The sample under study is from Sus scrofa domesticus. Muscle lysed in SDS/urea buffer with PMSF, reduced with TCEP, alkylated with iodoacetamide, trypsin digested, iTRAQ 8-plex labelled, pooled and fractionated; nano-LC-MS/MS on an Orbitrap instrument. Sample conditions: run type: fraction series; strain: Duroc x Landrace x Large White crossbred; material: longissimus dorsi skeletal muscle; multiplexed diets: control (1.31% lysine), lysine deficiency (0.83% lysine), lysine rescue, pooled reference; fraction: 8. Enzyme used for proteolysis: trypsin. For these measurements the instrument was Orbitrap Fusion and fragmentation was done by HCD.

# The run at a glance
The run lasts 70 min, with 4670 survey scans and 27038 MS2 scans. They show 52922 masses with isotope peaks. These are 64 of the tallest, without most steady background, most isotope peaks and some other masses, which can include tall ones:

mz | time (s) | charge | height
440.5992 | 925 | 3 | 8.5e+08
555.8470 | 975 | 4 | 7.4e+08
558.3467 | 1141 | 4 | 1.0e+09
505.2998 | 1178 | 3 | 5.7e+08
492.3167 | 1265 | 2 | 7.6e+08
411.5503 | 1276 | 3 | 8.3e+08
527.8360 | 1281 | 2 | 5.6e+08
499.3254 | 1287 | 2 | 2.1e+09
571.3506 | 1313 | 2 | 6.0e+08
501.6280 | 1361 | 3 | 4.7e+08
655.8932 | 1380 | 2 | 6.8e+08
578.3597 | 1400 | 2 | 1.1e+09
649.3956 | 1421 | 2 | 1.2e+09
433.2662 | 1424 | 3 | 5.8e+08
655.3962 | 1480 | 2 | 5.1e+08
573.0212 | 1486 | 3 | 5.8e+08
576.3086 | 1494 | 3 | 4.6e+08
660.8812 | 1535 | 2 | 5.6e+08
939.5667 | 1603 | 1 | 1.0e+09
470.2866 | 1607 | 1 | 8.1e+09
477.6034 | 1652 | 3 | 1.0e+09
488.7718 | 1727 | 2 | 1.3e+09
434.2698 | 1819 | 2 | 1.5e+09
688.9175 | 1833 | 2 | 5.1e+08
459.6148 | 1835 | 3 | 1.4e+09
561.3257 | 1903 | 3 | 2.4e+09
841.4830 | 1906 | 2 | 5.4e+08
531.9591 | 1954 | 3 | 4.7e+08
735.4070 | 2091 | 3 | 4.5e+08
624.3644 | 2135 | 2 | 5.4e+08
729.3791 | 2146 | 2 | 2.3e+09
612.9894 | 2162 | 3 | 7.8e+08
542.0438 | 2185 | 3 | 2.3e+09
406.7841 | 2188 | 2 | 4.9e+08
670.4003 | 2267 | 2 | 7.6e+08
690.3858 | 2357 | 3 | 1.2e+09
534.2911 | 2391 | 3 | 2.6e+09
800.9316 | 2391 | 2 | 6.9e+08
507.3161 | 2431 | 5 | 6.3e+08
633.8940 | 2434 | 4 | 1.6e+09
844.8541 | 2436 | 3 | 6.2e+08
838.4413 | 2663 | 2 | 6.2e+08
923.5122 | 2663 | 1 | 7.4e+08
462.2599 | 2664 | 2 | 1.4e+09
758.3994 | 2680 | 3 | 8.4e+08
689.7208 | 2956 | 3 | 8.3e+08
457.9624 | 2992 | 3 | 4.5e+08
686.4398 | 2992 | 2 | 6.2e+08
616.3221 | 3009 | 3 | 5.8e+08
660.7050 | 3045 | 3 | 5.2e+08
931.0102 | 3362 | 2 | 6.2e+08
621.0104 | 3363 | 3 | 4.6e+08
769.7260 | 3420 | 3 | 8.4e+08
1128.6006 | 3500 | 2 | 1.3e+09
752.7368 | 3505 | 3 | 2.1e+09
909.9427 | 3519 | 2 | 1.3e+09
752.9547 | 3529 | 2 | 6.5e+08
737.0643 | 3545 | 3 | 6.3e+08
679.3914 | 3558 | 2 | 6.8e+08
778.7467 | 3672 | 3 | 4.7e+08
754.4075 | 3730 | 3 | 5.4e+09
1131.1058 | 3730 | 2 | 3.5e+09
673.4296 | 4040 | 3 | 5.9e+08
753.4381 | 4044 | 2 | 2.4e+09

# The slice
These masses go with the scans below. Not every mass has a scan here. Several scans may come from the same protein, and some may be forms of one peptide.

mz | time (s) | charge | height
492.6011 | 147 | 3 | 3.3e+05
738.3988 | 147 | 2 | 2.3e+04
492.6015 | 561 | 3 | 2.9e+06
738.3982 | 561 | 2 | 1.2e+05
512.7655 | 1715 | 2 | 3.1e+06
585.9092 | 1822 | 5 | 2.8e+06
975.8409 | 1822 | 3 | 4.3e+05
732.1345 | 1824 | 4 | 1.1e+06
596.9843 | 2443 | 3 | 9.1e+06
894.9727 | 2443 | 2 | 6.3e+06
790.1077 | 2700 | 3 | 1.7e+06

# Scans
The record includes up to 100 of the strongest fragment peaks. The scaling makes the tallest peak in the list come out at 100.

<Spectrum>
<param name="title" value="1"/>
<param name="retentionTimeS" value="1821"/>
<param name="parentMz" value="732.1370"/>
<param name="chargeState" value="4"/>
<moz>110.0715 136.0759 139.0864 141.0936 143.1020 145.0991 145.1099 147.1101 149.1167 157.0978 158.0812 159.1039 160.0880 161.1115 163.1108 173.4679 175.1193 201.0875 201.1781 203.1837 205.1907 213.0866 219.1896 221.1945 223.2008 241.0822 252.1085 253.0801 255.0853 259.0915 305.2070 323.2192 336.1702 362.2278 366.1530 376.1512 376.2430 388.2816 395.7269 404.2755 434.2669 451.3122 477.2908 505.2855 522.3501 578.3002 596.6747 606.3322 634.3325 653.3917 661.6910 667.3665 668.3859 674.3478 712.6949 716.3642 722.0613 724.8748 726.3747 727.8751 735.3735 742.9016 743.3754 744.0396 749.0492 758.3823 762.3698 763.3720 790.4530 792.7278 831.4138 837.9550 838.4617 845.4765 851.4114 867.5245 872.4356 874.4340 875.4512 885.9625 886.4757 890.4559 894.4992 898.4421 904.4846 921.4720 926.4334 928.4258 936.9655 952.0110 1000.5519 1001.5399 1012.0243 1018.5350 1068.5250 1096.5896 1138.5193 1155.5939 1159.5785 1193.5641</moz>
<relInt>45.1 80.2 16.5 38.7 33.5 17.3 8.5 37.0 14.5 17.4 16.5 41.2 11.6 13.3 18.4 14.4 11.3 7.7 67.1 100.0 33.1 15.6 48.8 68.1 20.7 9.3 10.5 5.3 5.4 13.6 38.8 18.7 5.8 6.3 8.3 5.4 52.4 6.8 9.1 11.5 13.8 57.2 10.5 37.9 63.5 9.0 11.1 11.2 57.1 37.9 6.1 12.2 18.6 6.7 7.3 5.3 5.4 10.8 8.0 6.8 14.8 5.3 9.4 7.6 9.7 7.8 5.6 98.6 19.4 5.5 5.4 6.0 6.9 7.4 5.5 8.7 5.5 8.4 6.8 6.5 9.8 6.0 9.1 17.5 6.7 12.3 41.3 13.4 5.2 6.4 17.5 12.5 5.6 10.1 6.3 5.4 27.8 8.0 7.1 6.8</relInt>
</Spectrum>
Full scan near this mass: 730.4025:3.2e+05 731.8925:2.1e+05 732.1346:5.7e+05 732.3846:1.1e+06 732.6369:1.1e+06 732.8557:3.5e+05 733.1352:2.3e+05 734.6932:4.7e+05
Peak labels:
- 110.0715: immonium H
- 136.0759: immonium Y
- 213.0866: int PD
- 241.0822: int EE-H2O
- 252.1085: int HN
- 259.0915: int EE
- 376.2430: b1
- 395.7269: y4 2+
- 451.3122: y1
- 477.2908: a2
- 505.2855: b2
- 522.3501: y2
- 578.3002: y7 2+
- 596.6747: y10 3+
- 606.3322: a3
- 634.3325: b3
- 653.3917: y3
- 667.3665: y12 3+
- 712.6949: b13 3+
- 727.8751: p-NH3 4+
- 735.3735: a4
- 758.3823: b14 3+
- 763.3720: b4
- 790.4530: y4
- 837.9550: y9 2+
- 838.4617: y9 2+ M+1
- 885.9625: b10 2+
- 894.4992: y10 2+
- 898.4421: a5
- 904.4846: y5
- 926.4334: b5
- 952.0110: y11 2+
- 1000.5519: y12 2+
- 1018.5350: y6
- 1068.5250: b13 2+
- 1138.5193: b7
- 1155.5939: y7
- 1193.5641: b15-H2O 2+
Top candidate: [+304.2054]-AEEEYPDLSK[+304.2054]HNNHMAK[+304.2054]
Assignment confidence: secure
From: Creatine kinase M-type (CKM, Q5XLD3)

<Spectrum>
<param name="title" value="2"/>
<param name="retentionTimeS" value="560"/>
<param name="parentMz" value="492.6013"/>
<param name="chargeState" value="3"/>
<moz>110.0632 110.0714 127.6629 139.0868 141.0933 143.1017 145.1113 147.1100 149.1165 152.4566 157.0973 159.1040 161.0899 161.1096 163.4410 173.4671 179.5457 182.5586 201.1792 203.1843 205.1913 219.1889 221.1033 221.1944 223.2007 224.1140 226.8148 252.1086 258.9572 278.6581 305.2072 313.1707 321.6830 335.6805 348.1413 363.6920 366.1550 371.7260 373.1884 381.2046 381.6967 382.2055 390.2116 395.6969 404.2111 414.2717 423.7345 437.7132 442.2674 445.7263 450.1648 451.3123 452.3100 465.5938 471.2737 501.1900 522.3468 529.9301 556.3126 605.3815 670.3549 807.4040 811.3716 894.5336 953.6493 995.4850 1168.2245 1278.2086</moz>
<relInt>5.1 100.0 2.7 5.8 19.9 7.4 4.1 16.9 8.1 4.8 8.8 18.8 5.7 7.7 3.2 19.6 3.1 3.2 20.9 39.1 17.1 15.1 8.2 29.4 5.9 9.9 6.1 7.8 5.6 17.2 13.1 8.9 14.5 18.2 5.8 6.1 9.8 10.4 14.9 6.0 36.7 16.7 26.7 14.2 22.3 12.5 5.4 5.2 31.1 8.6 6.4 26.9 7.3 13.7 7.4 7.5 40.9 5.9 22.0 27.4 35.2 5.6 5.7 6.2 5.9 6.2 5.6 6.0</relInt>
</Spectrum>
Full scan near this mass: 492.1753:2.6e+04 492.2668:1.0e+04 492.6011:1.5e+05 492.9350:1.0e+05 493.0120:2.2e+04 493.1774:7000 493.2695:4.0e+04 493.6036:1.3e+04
Peak labels:
- 110.0714: immonium H
- 278.6581: b2 2+
- 305.2072: cleaved tag
- 335.6805: b3 2+
- 395.6969: b4-NH3 2+
- 404.2111: b4 2+
- 414.2717: a1
- 442.2674: b1
- 451.3123: y1
- 522.3468: y2
- 556.3126: b2
- 670.3549: b3
- 807.4040: b4
Top candidate: [+304.2054]-HNNHM[+15.9949]AK[+304.2054]
Assignment confidence: secure
From: Creatine kinase M-type (CKM, Q5XLD3) (or a close relative)

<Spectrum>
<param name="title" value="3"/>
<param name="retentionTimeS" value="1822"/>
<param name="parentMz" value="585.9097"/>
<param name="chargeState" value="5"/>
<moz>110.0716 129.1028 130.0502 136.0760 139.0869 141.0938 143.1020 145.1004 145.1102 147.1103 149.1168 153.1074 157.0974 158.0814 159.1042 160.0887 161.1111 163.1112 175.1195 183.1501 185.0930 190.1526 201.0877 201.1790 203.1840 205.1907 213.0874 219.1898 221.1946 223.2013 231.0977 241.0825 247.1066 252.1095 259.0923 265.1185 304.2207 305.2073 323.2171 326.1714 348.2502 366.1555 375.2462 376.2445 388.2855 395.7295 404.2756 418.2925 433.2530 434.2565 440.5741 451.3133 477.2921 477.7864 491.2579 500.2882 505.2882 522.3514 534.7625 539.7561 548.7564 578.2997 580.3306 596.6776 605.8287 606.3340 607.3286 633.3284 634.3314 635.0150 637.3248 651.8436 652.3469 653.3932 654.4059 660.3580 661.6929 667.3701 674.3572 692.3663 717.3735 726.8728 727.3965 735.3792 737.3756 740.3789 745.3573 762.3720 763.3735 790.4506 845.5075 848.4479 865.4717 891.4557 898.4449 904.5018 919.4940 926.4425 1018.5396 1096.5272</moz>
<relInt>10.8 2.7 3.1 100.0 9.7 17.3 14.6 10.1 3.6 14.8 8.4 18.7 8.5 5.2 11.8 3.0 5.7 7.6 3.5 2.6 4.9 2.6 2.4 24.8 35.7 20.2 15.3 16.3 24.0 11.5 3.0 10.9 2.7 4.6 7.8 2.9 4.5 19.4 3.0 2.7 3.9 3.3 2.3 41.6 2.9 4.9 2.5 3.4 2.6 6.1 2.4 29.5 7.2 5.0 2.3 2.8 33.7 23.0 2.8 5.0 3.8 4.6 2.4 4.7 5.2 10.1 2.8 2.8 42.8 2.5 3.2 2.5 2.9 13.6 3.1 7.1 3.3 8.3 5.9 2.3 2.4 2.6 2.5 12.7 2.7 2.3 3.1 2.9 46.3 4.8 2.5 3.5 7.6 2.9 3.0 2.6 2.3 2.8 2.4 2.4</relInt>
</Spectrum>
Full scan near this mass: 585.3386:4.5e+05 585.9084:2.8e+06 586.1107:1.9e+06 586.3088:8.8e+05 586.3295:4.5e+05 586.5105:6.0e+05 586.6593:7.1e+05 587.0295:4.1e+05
Same neutral mass as scan 1, at another charge and at about the same time. Shared peaks include that scan's y3, y4, y4 2+, y5, y6, y7 2+, y10 3+ and y12 3+.
Peak labels:
- 110.0716: immonium H
- 136.0760: immonium Y
- 185.0930: int PD-CO
- 213.0874: int PD
- 231.0977: int EE-CO
- 241.0825: int EE-H2O
- 252.1095: int HN
- 259.0923: int EE
- 326.1714: int PDL
- 348.2502: a1
- 376.2445: b1
- 395.7295: y4 2+
- 451.3133: y1
- 477.2921: a2
- 505.2882: b2
- 522.3514: y2
- 578.2997: y7 2+
- 596.6776: y10 3+
- 606.3340: a3
- 634.3314: b3
- 635.0150: y11 3+
- 653.3932: y3
- 667.3701: y12 3+
- 735.3792: a4
- 745.3573: b4-H2O
- 763.3735: b4
- 790.4506: y4
- 898.4449: a5
- 904.5018: y5
- 926.4425: b5
- 1018.5396: y6
Top candidate: [+304.2054]-AEEEYPDLSK[+304.2054]HNNHMAK[+304.2054]
Assignment confidence: secure
From: Creatine kinase M-type (CKM, Q5XLD3)

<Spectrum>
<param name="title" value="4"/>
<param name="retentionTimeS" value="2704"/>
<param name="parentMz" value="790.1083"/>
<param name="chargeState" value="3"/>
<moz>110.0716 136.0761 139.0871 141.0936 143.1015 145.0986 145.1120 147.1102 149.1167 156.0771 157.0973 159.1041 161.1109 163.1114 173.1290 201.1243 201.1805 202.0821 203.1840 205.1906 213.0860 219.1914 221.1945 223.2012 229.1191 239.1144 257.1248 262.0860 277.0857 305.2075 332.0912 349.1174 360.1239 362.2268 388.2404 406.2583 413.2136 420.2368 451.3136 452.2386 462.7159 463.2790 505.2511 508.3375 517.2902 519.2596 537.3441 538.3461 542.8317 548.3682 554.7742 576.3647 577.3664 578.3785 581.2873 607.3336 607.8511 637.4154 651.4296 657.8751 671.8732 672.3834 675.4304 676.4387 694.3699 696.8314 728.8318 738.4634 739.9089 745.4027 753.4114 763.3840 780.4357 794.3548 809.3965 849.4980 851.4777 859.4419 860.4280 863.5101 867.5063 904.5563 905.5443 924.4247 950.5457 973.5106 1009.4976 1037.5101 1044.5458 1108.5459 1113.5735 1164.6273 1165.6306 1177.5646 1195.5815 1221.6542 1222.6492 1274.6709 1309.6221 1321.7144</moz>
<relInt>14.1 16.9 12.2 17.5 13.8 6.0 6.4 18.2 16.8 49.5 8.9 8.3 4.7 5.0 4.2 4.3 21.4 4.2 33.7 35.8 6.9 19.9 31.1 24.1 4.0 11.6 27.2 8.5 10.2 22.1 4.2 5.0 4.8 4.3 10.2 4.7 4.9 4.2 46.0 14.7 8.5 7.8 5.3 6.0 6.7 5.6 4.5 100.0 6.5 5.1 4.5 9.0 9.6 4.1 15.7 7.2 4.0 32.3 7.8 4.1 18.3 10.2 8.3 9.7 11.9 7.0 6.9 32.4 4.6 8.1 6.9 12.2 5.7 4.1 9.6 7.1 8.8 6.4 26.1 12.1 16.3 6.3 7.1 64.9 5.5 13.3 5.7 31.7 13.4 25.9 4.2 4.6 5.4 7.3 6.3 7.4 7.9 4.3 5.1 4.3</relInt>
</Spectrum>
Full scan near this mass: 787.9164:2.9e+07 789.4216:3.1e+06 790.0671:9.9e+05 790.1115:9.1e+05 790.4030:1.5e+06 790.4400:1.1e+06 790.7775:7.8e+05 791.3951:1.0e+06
Peak labels:
- 136.0761: immonium Y
- 451.3136: y1
- 538.3461: y2
- 542.8317: b4 2+
- 651.4296: y3
- 671.8732: b6 2+
- 753.4114: b7 2+
- 859.4419: b9 2+
- 863.5101: y5
Top candidate: [+304.2054]-FK[+304.2054]AEEEYPDLSK[+304.2054]
Assignment confidence: secure
From: Creatine kinase M-type (CKM, Q5XLD3)

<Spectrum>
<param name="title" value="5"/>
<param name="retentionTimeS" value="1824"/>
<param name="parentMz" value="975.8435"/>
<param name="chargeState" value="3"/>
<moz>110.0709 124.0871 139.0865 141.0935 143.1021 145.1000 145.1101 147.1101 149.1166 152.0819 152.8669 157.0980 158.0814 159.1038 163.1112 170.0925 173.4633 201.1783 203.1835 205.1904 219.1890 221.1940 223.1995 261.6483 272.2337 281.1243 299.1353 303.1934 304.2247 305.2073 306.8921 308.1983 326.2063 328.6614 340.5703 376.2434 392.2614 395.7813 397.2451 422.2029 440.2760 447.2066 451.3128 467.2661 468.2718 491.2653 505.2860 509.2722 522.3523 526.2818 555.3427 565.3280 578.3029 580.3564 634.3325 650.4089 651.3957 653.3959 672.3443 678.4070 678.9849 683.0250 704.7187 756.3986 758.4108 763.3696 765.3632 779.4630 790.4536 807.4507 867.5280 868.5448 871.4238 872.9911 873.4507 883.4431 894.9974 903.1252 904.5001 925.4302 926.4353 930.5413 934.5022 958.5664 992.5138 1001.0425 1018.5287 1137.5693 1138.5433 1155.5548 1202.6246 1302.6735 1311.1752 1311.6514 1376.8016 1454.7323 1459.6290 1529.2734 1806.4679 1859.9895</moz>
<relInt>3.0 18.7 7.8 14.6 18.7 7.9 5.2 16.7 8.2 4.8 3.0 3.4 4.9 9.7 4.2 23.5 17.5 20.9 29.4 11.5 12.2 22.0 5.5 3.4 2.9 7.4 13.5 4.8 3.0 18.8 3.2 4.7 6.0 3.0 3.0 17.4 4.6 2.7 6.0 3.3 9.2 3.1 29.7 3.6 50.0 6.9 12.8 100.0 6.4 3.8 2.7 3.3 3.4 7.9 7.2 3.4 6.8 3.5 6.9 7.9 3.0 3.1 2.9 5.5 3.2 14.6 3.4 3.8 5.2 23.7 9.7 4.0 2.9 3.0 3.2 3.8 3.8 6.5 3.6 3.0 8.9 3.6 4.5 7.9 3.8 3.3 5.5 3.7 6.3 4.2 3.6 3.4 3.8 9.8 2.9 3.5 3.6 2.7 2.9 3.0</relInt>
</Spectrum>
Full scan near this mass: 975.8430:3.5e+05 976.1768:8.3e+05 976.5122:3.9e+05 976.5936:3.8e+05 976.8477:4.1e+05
The same neutral mass as scan 3, in a different charge state and at about the same time. Recurring here: that scan's b5, y1, y2, y3, y4, y5, y6 and y7 2+.
Peak labels:
- 110.0709: immonium H
- 376.2434: b1
- 451.3128: y1
- 505.2860: b2
- 522.3523: y2
- 578.3029: y7 2+
- 634.3325: b3
- 653.3959: y3
- 763.3696: b4
- 790.4536: y4
- 904.5001: y5
- 926.4353: b5
- 1018.5287: y6
- 1138.5433: b7
- 1202.6246: y15-NH3 2+
Top candidate: [+304.2054]-AEEEYPDLSK[+304.2054]HNNHMAK[+304.2054]
Assignment confidence: secure
From: Creatine kinase M-type (CKM, Q5XLD3)

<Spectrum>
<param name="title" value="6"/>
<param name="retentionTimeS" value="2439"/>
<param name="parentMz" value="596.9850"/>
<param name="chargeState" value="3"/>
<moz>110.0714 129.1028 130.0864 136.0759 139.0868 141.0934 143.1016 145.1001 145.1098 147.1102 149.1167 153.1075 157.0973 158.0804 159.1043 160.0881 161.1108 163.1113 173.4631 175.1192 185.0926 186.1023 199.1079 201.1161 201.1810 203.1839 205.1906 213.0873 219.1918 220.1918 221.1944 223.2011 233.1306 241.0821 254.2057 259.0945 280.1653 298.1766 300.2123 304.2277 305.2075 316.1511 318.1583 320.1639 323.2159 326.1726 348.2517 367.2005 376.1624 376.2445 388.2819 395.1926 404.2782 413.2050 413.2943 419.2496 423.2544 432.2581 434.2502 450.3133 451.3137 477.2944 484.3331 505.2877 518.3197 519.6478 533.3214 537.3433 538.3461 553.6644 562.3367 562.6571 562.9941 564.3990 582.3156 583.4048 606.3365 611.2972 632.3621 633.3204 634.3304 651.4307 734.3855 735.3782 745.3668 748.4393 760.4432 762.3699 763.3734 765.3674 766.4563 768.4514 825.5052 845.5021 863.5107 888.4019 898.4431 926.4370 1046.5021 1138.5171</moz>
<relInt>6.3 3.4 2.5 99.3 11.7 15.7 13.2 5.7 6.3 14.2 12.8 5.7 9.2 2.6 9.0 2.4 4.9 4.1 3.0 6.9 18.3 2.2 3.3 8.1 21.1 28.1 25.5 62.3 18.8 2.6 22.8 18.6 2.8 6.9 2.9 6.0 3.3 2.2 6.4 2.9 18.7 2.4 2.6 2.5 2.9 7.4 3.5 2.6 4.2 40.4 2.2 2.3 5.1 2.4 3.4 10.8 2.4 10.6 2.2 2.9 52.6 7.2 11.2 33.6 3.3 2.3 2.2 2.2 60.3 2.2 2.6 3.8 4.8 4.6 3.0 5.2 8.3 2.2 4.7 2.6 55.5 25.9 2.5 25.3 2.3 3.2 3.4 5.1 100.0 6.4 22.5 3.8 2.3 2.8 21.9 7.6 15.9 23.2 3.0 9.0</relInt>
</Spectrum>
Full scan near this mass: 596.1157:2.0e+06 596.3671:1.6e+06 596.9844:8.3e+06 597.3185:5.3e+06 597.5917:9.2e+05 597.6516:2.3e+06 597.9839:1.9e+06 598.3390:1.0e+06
Against scan 4, the neutral mass is about 579.37 Da lighter. Shared peaks include scan 4's y1, y2, y3 and y5.
Peak labels:
- 136.0759: immonium Y
- 185.0926: int PD-CO
- 213.0873: int PD
- 316.1511: int DLS
- 348.2517: a1
- 376.2445: b1
- 423.2544: y5-H2O 2+
- 432.2581: y5 2+
- 451.3137: y1
- 477.2944: a2
- 505.2877: b2
- 538.3461: y2
- 606.3365: a3
- 634.3304: b3
- 651.4307: y3
- 735.3782: a4
- 745.3668: b4-H2O
- 748.4393: y4-H2O
- 763.3734: b4
- 766.4563: y4
- 845.5021: y5-H2O
- 863.5107: y5
- 898.4431: a5
- 926.4370: b5
- 1138.5171: b7
Top candidate: [+304.2054]-AEEEYPDLSK[+304.2054]
Assignment confidence: secure
From: Creatine kinase M-type (CKM, Q5XLD3)

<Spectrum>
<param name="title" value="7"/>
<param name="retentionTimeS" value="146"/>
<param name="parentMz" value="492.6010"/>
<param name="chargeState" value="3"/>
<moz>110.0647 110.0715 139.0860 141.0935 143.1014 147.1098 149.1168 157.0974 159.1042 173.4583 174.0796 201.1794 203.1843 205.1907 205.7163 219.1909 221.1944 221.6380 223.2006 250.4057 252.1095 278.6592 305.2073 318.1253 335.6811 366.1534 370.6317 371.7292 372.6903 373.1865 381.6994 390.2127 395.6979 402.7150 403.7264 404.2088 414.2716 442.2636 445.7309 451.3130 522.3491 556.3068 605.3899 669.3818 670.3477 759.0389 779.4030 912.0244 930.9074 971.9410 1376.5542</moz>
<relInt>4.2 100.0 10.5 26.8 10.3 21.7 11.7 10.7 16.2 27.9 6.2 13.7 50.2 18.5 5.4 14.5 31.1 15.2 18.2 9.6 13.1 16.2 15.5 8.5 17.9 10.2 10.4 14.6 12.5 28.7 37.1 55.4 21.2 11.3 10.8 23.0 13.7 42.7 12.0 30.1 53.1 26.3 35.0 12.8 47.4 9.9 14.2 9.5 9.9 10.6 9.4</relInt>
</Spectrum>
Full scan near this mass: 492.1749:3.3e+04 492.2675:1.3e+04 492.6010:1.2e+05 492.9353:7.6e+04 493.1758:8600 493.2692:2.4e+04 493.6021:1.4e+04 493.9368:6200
Same precursor as scan 2, but 7 min earlier. The peaks in common include that scan's b1, b2, b2 2+, b3, b3 2+, b4 2+, y1 and y2.
Peak labels:
- 110.0715: immonium H
- 221.6380: b1 2+
- 278.6592: b2 2+
- 305.2073: cleaved tag
- 335.6811: b3 2+
- 395.6979: b4-NH3 2+
- 403.7264: y4 2+
- 404.2088: b4 2+
- 414.2716: a1
- 442.2636: b1
- 451.3130: y1
- 522.3491: y2
- 556.3068: b2
- 605.3899: y3-CH4SO
- 669.3818: y3
- 670.3477: b3
Top candidate: [+304.2054]-HNNHM[+15.9949]AK[+304.2054]
Assignment confidence: secure
From: Creatine kinase M-type (CKM, Q5XLD3) (or a close relative)

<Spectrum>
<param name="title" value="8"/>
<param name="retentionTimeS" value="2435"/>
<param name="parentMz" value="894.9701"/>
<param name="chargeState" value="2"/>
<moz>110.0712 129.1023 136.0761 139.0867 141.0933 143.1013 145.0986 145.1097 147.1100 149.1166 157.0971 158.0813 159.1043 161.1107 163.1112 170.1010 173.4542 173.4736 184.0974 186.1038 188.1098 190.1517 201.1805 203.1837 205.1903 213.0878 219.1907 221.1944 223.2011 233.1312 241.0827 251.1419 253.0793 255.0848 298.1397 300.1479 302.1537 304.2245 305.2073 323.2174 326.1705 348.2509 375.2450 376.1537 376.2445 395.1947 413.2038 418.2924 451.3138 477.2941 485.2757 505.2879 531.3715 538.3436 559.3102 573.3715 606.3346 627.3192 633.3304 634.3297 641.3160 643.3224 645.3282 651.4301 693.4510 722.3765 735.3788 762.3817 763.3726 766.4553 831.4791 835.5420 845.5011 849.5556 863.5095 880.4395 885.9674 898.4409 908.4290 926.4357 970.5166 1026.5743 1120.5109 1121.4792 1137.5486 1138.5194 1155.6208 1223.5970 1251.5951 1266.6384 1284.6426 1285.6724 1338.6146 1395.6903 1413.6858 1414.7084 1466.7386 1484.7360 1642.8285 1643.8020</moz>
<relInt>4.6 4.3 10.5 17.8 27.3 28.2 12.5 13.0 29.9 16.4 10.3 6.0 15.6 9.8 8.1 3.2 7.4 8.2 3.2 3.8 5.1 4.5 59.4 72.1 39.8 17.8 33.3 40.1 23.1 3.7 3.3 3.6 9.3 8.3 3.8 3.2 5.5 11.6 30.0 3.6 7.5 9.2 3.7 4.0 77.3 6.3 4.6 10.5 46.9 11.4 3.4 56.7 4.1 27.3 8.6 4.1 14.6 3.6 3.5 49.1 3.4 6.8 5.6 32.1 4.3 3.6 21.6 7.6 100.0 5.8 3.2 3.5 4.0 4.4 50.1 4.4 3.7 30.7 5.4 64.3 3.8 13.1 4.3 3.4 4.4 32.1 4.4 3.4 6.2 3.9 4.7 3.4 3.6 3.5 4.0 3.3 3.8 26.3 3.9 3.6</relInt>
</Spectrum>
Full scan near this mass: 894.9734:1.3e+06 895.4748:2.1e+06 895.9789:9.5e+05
Same neutral mass as scan 6, at another charge and at about the same time. The peaks in common include that scan's b4, b5, b7, y1, y2, y3, y4 and y5.
Peak labels:
- 136.0761: immonium Y
- 326.1705: int PDL
- 348.2509: a1
- 376.2445: b1
- 451.3138: y1
- 477.2941: a2
- 505.2879: b2
- 538.3436: y2
- 606.3346: a3
- 634.3297: b3
- 651.4301: y3
- 735.3788: a4
- 763.3726: b4
- 766.4553: y4
- 845.5011: y5-H2O
- 863.5095: y5
- 885.9674: p-H2O 2+
- 898.4409: a5
- 908.4290: b5-H2O
- 926.4357: b5
- 1026.5743: y6
- 1120.5109: b7-H2O
- 1138.5194: b7
- 1155.6208: y7
- 1223.5970: a8
- 1251.5951: b8
- 1266.6384: y8-H2O
- 1284.6426: y8
- 1338.6146: b9
- 1395.6903: y9-H2O
- 1413.6858: y9
Top candidate: [+304.2054]-AEEEYPDLSK[+304.2054]
Assignment confidence: secure
From: Creatine kinase M-type (CKM, Q5XLD3)

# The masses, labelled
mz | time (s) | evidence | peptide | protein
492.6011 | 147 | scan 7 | [+304.2054]-HNNHM[+15.9949]AK[+304.2054] | CKM (or a close relative)
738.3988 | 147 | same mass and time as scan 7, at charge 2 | [+304.2054]-HNNHM[+15.9949]AK[+304.2054] | CKM (or a close relative)
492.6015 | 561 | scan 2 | [+304.2054]-HNNHM[+15.9949]AK[+304.2054] | CKM (or a close relative)
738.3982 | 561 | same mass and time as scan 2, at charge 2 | [+304.2054]-HNNHM[+15.9949]AK[+304.2054] | CKM (or a close relative)
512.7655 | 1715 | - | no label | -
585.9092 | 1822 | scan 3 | [+304.2054]-AEEEYPDLSK[+304.2054]HNNHMAK[+304.2054] | CKM
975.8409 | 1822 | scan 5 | [+304.2054]-AEEEYPDLSK[+304.2054]HNNHMAK[+304.2054] | CKM
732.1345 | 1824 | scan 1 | [+304.2054]-AEEEYPDLSK[+304.2054]HNNHMAK[+304.2054] | CKM
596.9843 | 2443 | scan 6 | [+304.2054]-AEEEYPDLSK[+304.2054] | CKM
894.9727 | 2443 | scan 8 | [+304.2054]-AEEEYPDLSK[+304.2054] | CKM
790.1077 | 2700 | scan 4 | [+304.2054]-FK[+304.2054]AEEEYPDLSK[+304.2054] | CKM

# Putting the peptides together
- Scans 1, 2, 3, 4, 5, 6, 7 and 8: 4 peptides of Creatine kinase M-type (CKM, Q5XLD3). These scans cover residues 14-32 of its 381 residues. 1 of the peptides could also come from a close relative.